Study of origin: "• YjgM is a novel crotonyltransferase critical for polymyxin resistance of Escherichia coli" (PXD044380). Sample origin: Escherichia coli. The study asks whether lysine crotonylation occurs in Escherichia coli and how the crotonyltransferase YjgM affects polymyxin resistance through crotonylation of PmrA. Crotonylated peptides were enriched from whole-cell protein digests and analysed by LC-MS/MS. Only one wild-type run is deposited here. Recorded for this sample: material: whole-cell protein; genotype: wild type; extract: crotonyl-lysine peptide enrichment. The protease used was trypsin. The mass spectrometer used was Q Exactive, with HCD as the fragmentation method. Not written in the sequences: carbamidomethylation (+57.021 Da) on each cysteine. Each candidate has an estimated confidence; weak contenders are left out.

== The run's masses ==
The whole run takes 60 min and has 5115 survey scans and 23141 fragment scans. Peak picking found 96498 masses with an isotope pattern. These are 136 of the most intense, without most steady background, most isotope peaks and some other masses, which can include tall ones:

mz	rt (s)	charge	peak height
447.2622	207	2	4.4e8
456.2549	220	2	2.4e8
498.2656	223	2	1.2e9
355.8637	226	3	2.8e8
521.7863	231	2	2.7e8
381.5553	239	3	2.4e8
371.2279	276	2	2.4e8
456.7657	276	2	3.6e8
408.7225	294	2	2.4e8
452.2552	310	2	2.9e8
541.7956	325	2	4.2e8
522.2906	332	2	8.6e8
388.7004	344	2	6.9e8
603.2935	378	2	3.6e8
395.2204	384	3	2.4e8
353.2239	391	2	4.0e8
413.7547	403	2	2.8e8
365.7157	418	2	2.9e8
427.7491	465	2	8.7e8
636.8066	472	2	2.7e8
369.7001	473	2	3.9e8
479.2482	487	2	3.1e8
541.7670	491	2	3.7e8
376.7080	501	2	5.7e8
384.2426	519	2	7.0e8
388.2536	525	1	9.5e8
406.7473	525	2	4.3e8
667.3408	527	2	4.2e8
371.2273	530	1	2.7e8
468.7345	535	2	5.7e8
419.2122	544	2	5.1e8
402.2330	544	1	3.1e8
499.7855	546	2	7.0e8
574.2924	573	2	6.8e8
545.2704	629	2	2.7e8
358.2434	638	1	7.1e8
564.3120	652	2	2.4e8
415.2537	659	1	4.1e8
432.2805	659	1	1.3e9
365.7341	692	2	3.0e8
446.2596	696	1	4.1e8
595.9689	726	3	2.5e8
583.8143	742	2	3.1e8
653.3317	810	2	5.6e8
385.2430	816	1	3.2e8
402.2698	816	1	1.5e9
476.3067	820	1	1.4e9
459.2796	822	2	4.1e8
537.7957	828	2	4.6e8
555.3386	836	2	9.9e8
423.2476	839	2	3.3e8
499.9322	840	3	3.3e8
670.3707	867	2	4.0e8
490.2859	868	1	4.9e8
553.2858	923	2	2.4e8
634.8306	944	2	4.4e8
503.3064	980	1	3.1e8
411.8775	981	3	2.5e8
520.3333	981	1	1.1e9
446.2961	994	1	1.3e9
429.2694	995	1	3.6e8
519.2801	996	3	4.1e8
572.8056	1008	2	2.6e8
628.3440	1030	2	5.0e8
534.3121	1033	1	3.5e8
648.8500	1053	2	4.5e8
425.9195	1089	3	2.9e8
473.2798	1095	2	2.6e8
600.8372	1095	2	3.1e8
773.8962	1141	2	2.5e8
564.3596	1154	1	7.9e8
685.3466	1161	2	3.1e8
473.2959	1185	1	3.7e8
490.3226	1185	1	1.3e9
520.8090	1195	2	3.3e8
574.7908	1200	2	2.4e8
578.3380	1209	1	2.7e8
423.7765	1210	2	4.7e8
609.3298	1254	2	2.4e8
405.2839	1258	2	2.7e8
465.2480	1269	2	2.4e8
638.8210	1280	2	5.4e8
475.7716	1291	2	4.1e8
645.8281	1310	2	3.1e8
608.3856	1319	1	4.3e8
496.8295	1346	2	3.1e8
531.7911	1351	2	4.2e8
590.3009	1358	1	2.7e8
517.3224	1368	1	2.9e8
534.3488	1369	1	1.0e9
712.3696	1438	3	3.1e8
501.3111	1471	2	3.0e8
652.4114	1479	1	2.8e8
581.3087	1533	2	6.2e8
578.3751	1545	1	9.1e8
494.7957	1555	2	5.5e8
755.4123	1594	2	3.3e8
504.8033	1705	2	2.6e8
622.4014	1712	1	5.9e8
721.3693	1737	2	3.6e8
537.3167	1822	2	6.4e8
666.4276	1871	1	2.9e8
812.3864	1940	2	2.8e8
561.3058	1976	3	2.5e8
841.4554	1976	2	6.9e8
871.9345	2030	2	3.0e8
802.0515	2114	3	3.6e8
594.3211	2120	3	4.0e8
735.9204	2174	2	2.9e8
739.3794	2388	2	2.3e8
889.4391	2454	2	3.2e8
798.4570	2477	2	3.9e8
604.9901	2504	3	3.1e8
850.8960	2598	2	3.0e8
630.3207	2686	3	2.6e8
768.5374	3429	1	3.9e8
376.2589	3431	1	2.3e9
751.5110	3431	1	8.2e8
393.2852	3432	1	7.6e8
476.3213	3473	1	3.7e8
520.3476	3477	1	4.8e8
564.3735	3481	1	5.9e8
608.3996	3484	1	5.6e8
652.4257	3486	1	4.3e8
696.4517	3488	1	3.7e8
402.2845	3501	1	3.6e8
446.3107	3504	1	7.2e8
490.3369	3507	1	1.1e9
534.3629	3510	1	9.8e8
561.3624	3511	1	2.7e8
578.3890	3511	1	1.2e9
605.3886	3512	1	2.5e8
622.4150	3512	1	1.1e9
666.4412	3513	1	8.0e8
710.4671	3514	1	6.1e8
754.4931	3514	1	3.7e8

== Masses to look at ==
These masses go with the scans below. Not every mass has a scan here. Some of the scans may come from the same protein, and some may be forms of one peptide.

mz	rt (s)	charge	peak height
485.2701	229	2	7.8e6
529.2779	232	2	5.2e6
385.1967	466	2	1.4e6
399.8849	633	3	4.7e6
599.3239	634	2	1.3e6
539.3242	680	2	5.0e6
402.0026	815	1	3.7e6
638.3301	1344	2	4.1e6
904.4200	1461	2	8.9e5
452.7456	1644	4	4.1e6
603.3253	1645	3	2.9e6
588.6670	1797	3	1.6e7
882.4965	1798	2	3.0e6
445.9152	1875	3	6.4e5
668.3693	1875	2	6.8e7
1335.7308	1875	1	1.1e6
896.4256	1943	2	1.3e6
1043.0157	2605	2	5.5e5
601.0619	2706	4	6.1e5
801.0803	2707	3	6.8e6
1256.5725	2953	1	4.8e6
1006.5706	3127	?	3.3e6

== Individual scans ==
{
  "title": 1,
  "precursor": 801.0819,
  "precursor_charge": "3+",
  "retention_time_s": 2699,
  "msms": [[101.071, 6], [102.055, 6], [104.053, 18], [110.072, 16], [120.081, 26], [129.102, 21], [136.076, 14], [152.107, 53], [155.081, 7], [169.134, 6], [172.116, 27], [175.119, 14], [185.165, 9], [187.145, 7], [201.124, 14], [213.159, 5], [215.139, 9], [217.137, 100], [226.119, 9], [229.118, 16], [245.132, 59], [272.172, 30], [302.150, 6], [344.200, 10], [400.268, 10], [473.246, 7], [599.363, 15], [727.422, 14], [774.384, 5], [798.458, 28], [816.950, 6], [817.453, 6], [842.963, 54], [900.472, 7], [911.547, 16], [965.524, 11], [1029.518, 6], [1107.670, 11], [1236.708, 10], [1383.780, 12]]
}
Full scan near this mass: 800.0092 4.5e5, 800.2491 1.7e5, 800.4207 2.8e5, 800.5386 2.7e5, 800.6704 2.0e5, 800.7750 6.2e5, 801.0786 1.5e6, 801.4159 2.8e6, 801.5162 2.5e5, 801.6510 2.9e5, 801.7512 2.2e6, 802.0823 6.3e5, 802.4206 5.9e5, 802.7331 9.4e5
Best hit: MLVEEDPGFFEK(cr)LAQAQKPR [0.99]
Source protein: Carbonic anhydrase 2 (can, P61517)
Fragment assignments: y1+ at 175.12, y2+ at 272.17, y3+ at 400.27, y5+ at 599.36, y6+ at 727.42, y7+ at 798.46, y8+ at 911.55, y9+ at 1107.67, y10+ at 1236.71, y11+ at 1383.78, y14++ at 842.96, y15++ at 900.47, y17++ at 1029.52, b2+ at 245.13, b3+ at 344.20, b4+ at 473.25, a2+ at 217.14, internal PG at 155.08, internal LV-CO at 185.17, internal VE-CO at 201.12, internal LV at 213.16, internal VE at 229.12, internal PGF at 302.15, internal PGFFEK(cr) at 774.38, Imm-Q at 101.07, Imm-E at 102.06, Imm-M at 104.05, Imm-F at 120.08

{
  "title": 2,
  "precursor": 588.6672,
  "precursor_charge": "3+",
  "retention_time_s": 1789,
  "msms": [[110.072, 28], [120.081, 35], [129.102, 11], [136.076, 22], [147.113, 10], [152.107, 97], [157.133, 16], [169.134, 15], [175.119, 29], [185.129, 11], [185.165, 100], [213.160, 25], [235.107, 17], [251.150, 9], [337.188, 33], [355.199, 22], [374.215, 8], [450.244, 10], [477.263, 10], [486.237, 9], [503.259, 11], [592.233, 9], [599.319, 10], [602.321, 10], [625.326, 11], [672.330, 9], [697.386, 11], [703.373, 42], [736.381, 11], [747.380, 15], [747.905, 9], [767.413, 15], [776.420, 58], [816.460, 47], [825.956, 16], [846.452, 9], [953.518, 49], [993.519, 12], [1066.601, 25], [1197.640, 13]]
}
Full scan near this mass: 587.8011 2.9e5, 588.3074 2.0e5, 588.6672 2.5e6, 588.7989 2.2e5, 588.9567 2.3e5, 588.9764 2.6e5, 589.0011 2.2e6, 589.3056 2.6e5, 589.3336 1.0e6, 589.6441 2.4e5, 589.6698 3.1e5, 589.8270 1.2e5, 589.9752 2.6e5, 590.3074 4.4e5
Best hit: IVGTK(cr)MLHLTVEQAR [0.99]
Source protein: Nucleoside diphosphate kinase (ndk, P0A764)
Fragment assignments: y1+ at 175.12, y3+ at 374.22, y4+ at 503.26, y5+ at 602.32, y6+ at 703.37, y7+ at 816.46, y8+ at 953.52, y8++ at 477.26, y9+ at 1066.60, y10+ at 1197.64, y10++ at 599.32, y11++ at 697.39, y12++ at 747.91, y13++ at 776.42, y14++ at 825.96, b2+ at 213.16, y13-H2O++ at 767.41, a2+ at 185.17, internal LH at 251.15, internal GTK(cr)-H2O at 337.19, internal GTK(cr) at 355.20, internal GTK(cr)M at 486.24, Imm-H at 110.07

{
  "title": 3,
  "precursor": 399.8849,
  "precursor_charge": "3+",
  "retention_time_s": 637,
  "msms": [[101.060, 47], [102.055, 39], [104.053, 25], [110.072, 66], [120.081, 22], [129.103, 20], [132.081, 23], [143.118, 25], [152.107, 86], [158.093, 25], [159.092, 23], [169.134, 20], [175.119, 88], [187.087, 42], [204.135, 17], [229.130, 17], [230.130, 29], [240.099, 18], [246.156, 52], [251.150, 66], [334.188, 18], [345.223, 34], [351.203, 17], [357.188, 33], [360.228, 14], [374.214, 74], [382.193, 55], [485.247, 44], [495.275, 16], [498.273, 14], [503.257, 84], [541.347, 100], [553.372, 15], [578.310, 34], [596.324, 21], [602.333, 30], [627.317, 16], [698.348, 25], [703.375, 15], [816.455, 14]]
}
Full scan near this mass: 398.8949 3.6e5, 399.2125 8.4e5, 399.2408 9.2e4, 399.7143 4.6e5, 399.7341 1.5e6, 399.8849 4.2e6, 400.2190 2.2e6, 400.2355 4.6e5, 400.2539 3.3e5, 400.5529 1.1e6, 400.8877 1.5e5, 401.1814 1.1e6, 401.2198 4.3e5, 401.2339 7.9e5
Relative to scan 2, this peptide measures about 566.35 Da lighter. The peaks in common include that scan's y1+, y3+, y4+, y5+, y6+ and y7+.
Best hit: MLHLTVEQAR [0.99]
Source protein: Nucleoside diphosphate kinase (ndk, P0A764)
Fragment assignments: y1+ at 175.12, y2+ at 246.16, y3+ at 374.21, y4+ at 503.26, y5+ at 602.33, y6+ at 703.38, y7+ at 816.46, b3+ at 382.19, b4+ at 495.28, b5+ at 596.32, y1-NH3+ at 158.09, y2-NH3+ at 229.13, y3-NH3+ at 357.19, y4-H2O+ at 485.25, b5-H2O+ at 578.31, internal LH at 251.15, Imm-E at 102.06, Imm-M at 104.05, Imm-H at 110.07

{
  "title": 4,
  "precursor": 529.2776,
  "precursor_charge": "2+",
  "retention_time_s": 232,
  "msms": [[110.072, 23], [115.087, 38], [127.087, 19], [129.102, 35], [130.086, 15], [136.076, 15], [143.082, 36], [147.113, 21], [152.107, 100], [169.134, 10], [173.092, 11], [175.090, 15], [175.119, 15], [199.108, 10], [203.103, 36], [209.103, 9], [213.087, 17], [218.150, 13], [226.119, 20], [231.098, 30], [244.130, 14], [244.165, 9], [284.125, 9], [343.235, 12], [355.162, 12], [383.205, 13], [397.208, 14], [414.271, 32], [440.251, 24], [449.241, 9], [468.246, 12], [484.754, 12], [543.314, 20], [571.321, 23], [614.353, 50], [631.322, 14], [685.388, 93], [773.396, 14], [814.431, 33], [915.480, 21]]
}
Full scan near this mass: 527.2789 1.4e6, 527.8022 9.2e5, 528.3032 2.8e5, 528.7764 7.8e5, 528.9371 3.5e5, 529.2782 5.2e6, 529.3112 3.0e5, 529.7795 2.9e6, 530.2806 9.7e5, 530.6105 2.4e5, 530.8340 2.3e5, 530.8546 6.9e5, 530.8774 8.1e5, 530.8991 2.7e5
Best hit: AATEAAEK(cr)AK [0.99]
Source protein: Tol-Pal system protein TolA (tolA, P19934)
Fragment assignments: y1+ at 147.11, y2+ at 218.15, y3+ at 414.27, y4+ at 543.31, y5+ at 614.35, y6+ at 685.39, y7+ at 814.43, y8+ at 915.48, b2+ at 143.08, b3+ at 244.13, y1-H2O+ at 129.10, y1-NH3+ at 130.09, y8-H2O++ at 449.24, y9-H2O++ at 484.75, b3-H2O+ at 226.12, b4-H2O+ at 355.16, a2+ at 115.09, internal AT at 173.09, internal TE-CO at 203.10, internal TE-H2O at 213.09, internal TE at 231.10, internal AEK(cr) at 397.21, internal AAEK(cr) at 468.25

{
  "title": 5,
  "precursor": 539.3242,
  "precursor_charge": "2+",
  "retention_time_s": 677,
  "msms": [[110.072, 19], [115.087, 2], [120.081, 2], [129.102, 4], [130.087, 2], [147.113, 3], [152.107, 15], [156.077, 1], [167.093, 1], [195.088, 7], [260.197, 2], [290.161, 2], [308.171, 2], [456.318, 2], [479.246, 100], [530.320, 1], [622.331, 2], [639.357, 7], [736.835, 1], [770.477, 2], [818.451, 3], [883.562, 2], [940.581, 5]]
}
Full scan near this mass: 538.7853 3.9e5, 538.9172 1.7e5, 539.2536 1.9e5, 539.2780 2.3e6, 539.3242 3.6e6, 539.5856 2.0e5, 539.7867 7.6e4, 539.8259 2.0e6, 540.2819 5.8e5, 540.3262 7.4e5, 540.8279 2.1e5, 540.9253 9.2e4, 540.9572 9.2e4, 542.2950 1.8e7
Best hit: HGISNLK(cr)LK [0.99]
Source protein: Carbonic anhydrase 2 (can, P61517)
Fragment assignments: y1+ at 147.11, y2+ at 260.20, y3+ at 456.32, y6+ at 770.48, y7+ at 883.56, y8+ at 940.58, b2+ at 195.09, b3+ at 308.17, b6+ at 622.33, b7+ at 818.45, y1-H2O+ at 129.10, y1-NH3+ at 130.09, b3-H2O+ at 290.16, a2+ at 167.09, p-H2O++ at 530.32, Imm-H at 110.07

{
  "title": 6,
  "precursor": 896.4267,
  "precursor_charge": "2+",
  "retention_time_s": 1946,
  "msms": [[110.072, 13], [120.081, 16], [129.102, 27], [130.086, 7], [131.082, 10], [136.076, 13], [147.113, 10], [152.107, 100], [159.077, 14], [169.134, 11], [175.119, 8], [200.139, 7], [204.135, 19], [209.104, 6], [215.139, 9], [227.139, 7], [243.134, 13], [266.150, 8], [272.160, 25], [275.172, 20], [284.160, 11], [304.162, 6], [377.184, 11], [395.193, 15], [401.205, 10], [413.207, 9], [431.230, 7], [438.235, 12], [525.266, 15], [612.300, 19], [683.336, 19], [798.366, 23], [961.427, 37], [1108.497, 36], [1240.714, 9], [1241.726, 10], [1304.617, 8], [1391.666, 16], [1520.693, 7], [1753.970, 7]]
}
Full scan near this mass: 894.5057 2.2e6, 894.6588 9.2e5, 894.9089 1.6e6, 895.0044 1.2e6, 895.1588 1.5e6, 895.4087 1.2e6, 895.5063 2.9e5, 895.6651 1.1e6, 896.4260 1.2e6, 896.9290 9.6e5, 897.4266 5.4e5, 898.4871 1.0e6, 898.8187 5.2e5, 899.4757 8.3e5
Best hit: SAIESK(cr)FYDASSYAGK [0.99]
Source protein: Tol-Pal system protein TolA (tolA, P19934)
Fragment assignments: y1+ at 147.11, y2+ at 204.14, y3+ at 275.17, y4+ at 438.24, y5+ at 525.27, y6+ at 612.30, y7+ at 683.34, y8+ at 798.37, y9+ at 961.43, y10+ at 1108.50, y11+ at 1304.62, y13+ at 1520.69, b2+ at 159.08, b3+ at 272.16, b4+ at 401.21, y1-H2O+ at 129.10, y1-NH3+ at 130.09, a2+ at 131.08, internal IE-CO at 215.14, internal IE at 243.13, internal SK(cr)-H2O at 266.15, internal SK(cr) at 284.16, internal SK(cr)F at 431.23, Imm-F at 120.08, Imm-Y at 136.08

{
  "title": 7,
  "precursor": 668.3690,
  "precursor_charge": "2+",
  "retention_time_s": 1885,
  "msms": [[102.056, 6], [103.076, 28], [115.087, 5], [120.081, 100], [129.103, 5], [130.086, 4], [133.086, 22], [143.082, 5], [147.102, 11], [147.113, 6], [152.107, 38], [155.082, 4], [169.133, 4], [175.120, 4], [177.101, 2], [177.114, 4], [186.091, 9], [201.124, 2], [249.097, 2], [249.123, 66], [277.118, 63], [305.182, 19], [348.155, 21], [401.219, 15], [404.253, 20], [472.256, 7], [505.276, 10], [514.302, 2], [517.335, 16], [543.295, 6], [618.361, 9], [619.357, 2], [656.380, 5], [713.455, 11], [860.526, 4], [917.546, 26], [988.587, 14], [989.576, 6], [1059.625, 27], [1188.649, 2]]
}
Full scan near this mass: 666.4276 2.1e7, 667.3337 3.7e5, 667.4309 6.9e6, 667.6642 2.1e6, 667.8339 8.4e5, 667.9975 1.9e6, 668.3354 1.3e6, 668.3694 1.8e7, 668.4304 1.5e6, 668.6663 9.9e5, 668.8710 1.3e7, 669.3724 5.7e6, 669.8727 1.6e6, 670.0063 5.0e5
Best hit: FEAAGFK(cr)IVGTK [0.99]
Source protein: Nucleoside diphosphate kinase (ndk, P0A764)
Fragment assignments: y1+ at 147.11, y3+ at 305.18, y4+ at 404.25, y5+ at 517.34, y6+ at 713.46, y7+ at 860.53, y8+ at 917.55, y9+ at 988.59, y10+ at 1059.63, b2+ at 277.12, b3+ at 348.16, y1-H2O+ at 129.10, y1-NH3+ at 130.09, a2+ at 249.12, internal AA-CO at 115.09, internal AA at 143.08, internal GFK(cr) at 401.22, internal AGFK(cr) at 472.26, internal GFK(cr)I at 514.30, Imm-E at 102.06, Imm-F at 120.08

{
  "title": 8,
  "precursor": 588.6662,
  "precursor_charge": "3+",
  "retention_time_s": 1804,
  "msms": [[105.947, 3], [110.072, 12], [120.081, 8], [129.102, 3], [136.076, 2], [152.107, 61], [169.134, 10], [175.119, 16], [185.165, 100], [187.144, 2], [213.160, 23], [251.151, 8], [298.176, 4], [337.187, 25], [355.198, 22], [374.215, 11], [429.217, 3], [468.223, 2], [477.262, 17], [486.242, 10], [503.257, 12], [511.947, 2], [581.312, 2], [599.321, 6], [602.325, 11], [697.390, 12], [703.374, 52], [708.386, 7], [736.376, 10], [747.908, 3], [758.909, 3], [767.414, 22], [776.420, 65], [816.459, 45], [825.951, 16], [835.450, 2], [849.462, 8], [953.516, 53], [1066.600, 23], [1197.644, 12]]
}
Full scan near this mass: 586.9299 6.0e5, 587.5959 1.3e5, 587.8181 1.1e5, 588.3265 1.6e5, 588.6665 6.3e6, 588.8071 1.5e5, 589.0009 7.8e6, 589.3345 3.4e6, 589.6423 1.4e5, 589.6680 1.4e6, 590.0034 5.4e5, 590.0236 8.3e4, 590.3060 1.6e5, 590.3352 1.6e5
Same precursor as scan 2 and at about the same time. Shared peaks include that scan's y8++, y9+, y10+, y10++, y11++, y12++, y13++ and y14++.
Best hit: IVGTK(cr)MLHLTVEQAR [0.99]
Source protein: Nucleoside diphosphate kinase (ndk, P0A764)
Fragment assignments: y1+ at 175.12, y3+ at 374.22, y4+ at 503.26, y5+ at 602.33, y6+ at 703.37, y7+ at 816.46, y8+ at 953.52, y8++ at 477.26, y9+ at 1066.60, y10+ at 1197.64, y10++ at 599.32, y11++ at 697.39, y12++ at 747.91, y13++ at 776.42, y14++ at 825.95, b2+ at 213.16, y13-H2O++ at 767.41, a2+ at 185.17, internal LH at 251.15, internal TK(cr) at 298.18, internal GTK(cr)-H2O at 337.19, internal GTK(cr) at 355.20, internal TK(cr)M at 429.22, internal GTK(cr)M at 486.24, Imm-H at 110.07

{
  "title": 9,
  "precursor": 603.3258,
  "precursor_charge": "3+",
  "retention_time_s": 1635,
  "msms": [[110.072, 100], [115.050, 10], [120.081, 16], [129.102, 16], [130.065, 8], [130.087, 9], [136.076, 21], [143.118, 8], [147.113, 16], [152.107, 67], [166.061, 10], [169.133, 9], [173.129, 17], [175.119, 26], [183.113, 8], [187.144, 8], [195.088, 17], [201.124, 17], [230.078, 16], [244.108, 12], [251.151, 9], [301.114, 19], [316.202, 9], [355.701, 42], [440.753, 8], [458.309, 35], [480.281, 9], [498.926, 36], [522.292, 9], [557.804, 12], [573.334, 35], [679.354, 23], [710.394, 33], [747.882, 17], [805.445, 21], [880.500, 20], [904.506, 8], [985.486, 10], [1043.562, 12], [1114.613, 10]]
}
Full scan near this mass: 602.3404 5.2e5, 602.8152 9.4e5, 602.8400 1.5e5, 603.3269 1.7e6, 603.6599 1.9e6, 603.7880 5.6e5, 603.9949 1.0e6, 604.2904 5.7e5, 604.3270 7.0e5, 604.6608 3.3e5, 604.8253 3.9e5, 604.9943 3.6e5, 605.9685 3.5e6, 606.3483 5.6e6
Best hit: VTIHGWAYGIHDGLLR [0.99]
Source protein: Carbonic anhydrase 2 (can, P61517)
Fragment assignments: y1+ at 175.12, y4+ at 458.31, y5+ at 573.33, y6+ at 710.39, y6++ at 355.70, y8+ at 880.50, y8++ at 440.75, y9+ at 1043.56, y10++ at 557.80, y12++ at 679.35, y13++ at 747.88, y13+++ at 498.93, b2+ at 201.12, b9+ at 985.49, b2-H2O+ at 183.11, a2+ at 173.13, internal HG at 195.09, internal GW at 244.11, internal IH at 251.15, Imm-H at 110.07, Imm-Y at 136.08

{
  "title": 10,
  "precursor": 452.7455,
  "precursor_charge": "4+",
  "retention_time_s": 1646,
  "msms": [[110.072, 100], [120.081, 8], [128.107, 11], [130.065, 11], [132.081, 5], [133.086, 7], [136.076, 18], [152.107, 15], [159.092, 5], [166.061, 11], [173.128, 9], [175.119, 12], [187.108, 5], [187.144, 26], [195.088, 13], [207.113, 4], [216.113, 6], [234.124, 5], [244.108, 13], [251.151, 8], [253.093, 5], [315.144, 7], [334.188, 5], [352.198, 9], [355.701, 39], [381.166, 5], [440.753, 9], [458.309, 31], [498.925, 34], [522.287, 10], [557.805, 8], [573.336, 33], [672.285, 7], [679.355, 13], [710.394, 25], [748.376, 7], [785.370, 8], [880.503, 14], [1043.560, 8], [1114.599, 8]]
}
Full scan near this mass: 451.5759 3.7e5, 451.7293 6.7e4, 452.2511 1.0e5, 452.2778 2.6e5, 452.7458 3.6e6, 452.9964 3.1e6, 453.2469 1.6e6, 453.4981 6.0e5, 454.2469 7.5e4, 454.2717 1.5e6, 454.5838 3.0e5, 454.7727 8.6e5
Same neutral mass as scan 9, in a different charge state and at about the same time. The peaks in common include that scan's y6+, y6++, y8+, y8++, y9+, y10++, y12++ and y13+++.
Best hit: VTIHGWAYGIHDGLLR [0.99]
Source protein: Carbonic anhydrase 2 (can, P61517)
Fragment assignments: y1+ at 175.12, y4+ at 458.31, y5+ at 573.34, y6+ at 710.39, y6++ at 355.70, y8+ at 880.50, y8++ at 440.75, y9+ at 1043.56, y9++ at 522.29, y10+ at 1114.60, y10++ at 557.81, y12++ at 679.36, y13+++ at 498.93, a2+ at 173.13, internal HG at 195.09, internal GW-CO at 216.11, internal GW at 244.11, internal IH at 251.15, internal HD at 253.09, internal GWA at 315.14, internal TIH-H2O at 334.19, internal TIH at 352.20, internal HGW at 381.17, Imm-H at 110.07, Imm-Y at 136.08, Imm-W at 159.09

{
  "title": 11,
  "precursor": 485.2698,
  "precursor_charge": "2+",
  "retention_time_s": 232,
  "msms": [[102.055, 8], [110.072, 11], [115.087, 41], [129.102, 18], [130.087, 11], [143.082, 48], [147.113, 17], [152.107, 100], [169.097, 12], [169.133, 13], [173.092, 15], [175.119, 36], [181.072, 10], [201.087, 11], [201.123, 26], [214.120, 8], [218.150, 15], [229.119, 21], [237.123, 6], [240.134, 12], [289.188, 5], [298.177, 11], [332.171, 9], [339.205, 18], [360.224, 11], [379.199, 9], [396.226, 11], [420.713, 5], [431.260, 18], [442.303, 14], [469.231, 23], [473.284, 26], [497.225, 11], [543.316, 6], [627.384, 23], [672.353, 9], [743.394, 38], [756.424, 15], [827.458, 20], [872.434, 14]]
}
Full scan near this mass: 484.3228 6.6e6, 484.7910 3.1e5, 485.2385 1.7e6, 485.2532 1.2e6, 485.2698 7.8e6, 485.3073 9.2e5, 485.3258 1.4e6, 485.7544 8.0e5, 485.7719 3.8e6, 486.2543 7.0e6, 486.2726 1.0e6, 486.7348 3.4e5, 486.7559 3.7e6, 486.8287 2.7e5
Best hit: AAAEK(cr)AAAAK [0.99]
Source protein: Tol-Pal system protein TolA (tolA, P19934)
Fragment assignments: y1+ at 147.11, y2+ at 218.15, y3+ at 289.19, y4+ at 360.22, y5+ at 431.26, y6+ at 627.38, y7+ at 756.42, y8+ at 827.46, b2+ at 143.08, b3+ at 214.12, y1-H2O+ at 129.10, y1-NH3+ at 130.09, y2-NH3+ at 201.12, a2+ at 115.09, internal K(cr)AA at 339.21, Imm-E at 102.06

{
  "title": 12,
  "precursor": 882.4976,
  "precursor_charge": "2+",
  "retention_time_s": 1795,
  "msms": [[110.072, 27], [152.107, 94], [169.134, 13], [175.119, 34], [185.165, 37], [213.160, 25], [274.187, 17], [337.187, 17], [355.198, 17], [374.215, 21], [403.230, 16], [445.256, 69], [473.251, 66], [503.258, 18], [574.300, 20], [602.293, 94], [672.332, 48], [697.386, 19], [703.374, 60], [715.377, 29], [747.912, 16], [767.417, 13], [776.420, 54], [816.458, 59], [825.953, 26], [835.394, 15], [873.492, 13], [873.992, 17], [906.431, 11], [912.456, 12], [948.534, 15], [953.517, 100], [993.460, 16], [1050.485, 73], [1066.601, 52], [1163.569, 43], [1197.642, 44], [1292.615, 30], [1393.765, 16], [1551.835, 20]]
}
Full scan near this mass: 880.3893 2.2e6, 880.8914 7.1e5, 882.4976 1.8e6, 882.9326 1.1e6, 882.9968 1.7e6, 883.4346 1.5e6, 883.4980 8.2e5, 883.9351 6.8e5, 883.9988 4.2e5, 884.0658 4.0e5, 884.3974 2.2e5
The same neutral mass as scan 2, at another charge and at about the same time. The peaks in common include that scan's y7+, y8+, y9+, y10+, y11++, y12++, y13++ and y14++.
Best hit: IVGTK(cr)MLHLTVEQAR [0.99]
Source protein: Nucleoside diphosphate kinase (ndk, P0A764)
Fragment assignments: y1+ at 175.12, y3+ at 374.22, y4+ at 503.26, y6+ at 703.37, y7+ at 816.46, y8+ at 953.52, y9+ at 1066.60, y10+ at 1197.64, y11+ at 1393.77, y11++ at 697.39, y12++ at 747.91, y13+ at 1551.84, y13++ at 776.42, y14++ at 825.95, b2+ at 213.16, b8+ at 948.53, y13-H2O++ at 767.42, a2+ at 185.17, p-H2O++ at 873.49, internal GTK(cr)-H2O at 337.19, internal GTK(cr) at 355.20, Imm-H at 110.07, p-H2O++ isotope at 873.99

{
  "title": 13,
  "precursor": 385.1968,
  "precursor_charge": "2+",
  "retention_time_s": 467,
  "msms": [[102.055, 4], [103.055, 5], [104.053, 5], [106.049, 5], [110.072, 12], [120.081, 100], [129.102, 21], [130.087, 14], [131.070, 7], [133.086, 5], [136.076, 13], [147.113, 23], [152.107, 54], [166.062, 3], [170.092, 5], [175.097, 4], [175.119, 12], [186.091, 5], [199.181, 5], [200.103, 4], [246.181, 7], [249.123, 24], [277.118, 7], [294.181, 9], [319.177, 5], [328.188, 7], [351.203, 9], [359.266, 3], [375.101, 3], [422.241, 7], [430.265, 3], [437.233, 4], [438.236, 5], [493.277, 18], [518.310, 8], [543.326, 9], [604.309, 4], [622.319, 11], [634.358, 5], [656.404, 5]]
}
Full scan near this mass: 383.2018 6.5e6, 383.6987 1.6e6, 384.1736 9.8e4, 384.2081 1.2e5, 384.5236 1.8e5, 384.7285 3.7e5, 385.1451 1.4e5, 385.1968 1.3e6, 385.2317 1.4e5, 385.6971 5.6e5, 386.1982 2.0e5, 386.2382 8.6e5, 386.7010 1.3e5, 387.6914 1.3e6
Against scan 7, this peptide measures about 566.34 Da lighter. Shared peaks include that scan's b2+ and y1+. Moved by the same mass: that scan's y7+ to 294.18 (y2+ here), y8+ to 351.20 (y3+ here), y9+ to 422.24 (y4+ here), y10+ to 493.28 (y5+ here).
Best hit: FEAAGFK [0.99]
Source protein: Nucleoside diphosphate kinase (ndk, P0A764)
Fragment assignments: y1+ at 147.11, y2+ at 294.18, y3+ at 351.20, y4+ at 422.24, y5+ at 493.28, y6+ at 622.32, b2+ at 277.12, y1-H2O+ at 129.10, y1-NH3+ at 130.09, y6-H2O+ at 604.31, a2+ at 249.12, internal AAG at 200.10, Imm-E at 102.06, Imm-F at 120.08

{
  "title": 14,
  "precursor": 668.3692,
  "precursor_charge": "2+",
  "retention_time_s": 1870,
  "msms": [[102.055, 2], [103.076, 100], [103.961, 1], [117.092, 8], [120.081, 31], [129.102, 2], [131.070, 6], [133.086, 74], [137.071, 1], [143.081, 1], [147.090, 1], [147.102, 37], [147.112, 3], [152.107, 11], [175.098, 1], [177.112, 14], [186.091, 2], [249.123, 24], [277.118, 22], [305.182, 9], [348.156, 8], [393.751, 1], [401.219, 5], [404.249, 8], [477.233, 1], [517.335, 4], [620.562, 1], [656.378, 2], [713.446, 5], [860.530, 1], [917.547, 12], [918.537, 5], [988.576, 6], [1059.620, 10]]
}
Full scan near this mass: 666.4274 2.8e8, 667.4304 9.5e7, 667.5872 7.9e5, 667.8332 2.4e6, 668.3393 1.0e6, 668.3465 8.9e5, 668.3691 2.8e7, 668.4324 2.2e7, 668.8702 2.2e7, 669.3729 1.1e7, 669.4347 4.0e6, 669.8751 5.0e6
The same precursor as scan 7 and at about the same time. The peaks in common include scan 7's y3+, y4+, y5+, y6+, y7+, y8+, y9+ and y10+.
Best hit: FEAAGFK(cr)IVGTK [0.99]
Source protein: Nucleoside diphosphate kinase (ndk, P0A764)
Fragment assignments: y1+ at 147.11, y3+ at 305.18, y4+ at 404.25, y5+ at 517.34, y6+ at 713.45, y7+ at 860.53, y8+ at 917.55, y9+ at 988.58, y10+ at 1059.62, b2+ at 277.12, b3+ at 348.16, y1-H2O+ at 129.10, a2+ at 249.12, internal GFK(cr) at 401.22, Imm-E at 102.06, Imm-F at 120.08

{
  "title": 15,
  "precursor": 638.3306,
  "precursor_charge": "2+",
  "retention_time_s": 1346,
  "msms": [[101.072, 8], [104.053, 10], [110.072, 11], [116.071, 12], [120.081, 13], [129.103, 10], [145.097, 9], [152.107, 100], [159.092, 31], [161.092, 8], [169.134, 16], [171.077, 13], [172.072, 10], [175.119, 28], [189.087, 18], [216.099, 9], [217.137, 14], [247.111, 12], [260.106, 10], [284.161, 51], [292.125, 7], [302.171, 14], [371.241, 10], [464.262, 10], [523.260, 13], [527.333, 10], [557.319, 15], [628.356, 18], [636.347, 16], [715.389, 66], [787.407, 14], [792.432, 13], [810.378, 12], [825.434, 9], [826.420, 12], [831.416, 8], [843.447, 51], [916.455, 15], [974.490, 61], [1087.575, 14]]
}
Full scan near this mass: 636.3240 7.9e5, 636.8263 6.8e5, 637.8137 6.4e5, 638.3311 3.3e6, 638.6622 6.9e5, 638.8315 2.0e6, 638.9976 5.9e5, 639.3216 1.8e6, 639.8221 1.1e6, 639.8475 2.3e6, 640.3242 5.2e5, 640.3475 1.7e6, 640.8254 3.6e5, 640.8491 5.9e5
Best hit: STIMQSAWK(cr)R [0.90]
Source protein: Carbonic anhydrase 2 (can, P61517)
Fragment assignments: y1+ at 175.12, y2+ at 371.24, y3+ at 557.32, y4+ at 628.36, y5+ at 715.39, y6+ at 843.45, y7+ at 974.49, y8+ at 1087.58, b2+ at 189.09, b3+ at 302.17, y6-H2O+ at 825.43, y6-NH3+ at 826.42, b2-H2O+ at 171.08, b3-H2O+ at 284.16, a2+ at 161.09, internal QS at 216.10, internal MQ at 260.11, Imm-Q at 101.07, Imm-M at 104.05, Imm-W at 159.09

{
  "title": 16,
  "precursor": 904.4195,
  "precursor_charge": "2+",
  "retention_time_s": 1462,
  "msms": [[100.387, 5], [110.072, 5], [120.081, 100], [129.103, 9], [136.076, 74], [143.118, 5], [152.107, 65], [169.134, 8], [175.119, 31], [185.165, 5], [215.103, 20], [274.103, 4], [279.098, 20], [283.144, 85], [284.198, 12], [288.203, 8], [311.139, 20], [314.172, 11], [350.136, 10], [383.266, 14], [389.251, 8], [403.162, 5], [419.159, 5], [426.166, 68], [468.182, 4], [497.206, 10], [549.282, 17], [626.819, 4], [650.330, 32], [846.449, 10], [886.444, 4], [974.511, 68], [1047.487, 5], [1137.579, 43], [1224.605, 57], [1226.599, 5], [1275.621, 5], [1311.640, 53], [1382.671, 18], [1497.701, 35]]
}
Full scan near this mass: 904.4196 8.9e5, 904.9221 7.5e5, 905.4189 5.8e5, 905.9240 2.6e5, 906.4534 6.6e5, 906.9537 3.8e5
Best hit: FYDASSYAGK(cr)TCTLR [0.99]
Source protein: Tol-Pal system protein TolA (tolA, P19934)
Fragment assignments: y1+ at 175.12, y2+ at 288.20, y3+ at 389.25, y4+ at 549.28, y5+ at 650.33, y6+ at 846.45, y8+ at 974.51, y9+ at 1137.58, y10+ at 1224.61, y11+ at 1311.64, y12+ at 1382.67, y13+ at 1497.70, b2+ at 311.14, b3+ at 426.17, b4+ at 497.21, y7-NH3+ at 886.44, a2+ at 283.14, internal DAS at 274.10, internal YD at 279.10, internal YDA at 350.14, Imm-F at 120.08, Imm-Y at 136.08

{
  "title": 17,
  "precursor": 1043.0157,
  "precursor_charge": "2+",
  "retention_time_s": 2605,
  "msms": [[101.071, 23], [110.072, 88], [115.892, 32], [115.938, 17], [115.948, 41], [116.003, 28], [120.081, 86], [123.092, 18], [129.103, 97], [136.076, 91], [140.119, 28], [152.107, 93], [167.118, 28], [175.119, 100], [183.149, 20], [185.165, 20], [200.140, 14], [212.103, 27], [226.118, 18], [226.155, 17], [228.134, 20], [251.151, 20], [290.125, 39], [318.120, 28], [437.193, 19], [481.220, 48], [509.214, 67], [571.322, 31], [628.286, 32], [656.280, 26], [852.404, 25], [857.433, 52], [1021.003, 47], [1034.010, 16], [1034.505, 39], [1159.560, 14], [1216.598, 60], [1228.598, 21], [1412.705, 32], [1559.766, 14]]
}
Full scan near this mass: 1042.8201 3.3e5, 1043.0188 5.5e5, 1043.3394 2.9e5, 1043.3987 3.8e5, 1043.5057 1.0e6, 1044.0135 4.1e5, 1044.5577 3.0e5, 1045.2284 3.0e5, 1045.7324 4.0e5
Best hit: unknown

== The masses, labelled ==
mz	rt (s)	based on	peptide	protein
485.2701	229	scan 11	AAAEK(cr)AAAAK	tolA
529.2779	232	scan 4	AATEAAEK(cr)AK	tolA
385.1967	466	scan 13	FEAAGFK	ndk
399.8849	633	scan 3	MLHLTVEQAR	ndk
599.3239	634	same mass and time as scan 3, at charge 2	MLHLTVEQAR	ndk
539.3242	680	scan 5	HGISNLK(cr)LK	can
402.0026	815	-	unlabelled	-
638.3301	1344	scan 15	STIMQSAWK(cr)R	can
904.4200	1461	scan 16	FYDASSYAGK(cr)TCTLR	tolA
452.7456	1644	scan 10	VTIHGWAYGIHDGLLR	can
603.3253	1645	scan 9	VTIHGWAYGIHDGLLR	can
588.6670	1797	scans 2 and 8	IVGTK(cr)MLHLTVEQAR	ndk
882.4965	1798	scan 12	IVGTK(cr)MLHLTVEQAR	ndk
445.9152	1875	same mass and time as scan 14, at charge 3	FEAAGFK(cr)IVGTK	ndk
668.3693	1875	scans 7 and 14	FEAAGFK(cr)IVGTK	ndk
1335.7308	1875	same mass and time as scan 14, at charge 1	FEAAGFK(cr)IVGTK	ndk
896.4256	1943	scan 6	SAIESK(cr)FYDASSYAGK	tolA
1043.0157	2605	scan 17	unlabelled	-
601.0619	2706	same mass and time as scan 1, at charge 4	MLVEEDPGFFEK(cr)LAQAQKPR	can
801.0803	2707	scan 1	MLVEEDPGFFEK(cr)LAQAQKPR	can
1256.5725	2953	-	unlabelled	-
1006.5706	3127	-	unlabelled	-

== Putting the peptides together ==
- Scans 1, 5, 9, 10 and 15: 4 peptides of Carbonic anhydrase 2 (can, P61517). These scans cover residues 17-36, 161-170, 174-189 and 207-215 of its 220 residues.
- Scans 2, 3, 7, 8, 12, 13 and 14: 4 peptides of Nucleoside diphosphate kinase (ndk, P0A764). These scans cover residues 27-48 of its 143 residues.
- Scans 4, 6, 11 and 16: 4 peptides of Tol-Pal system protein TolA (tolA, P19934). These scans cover residues 211-220, 280-289 and 346-366 of its 421 residues.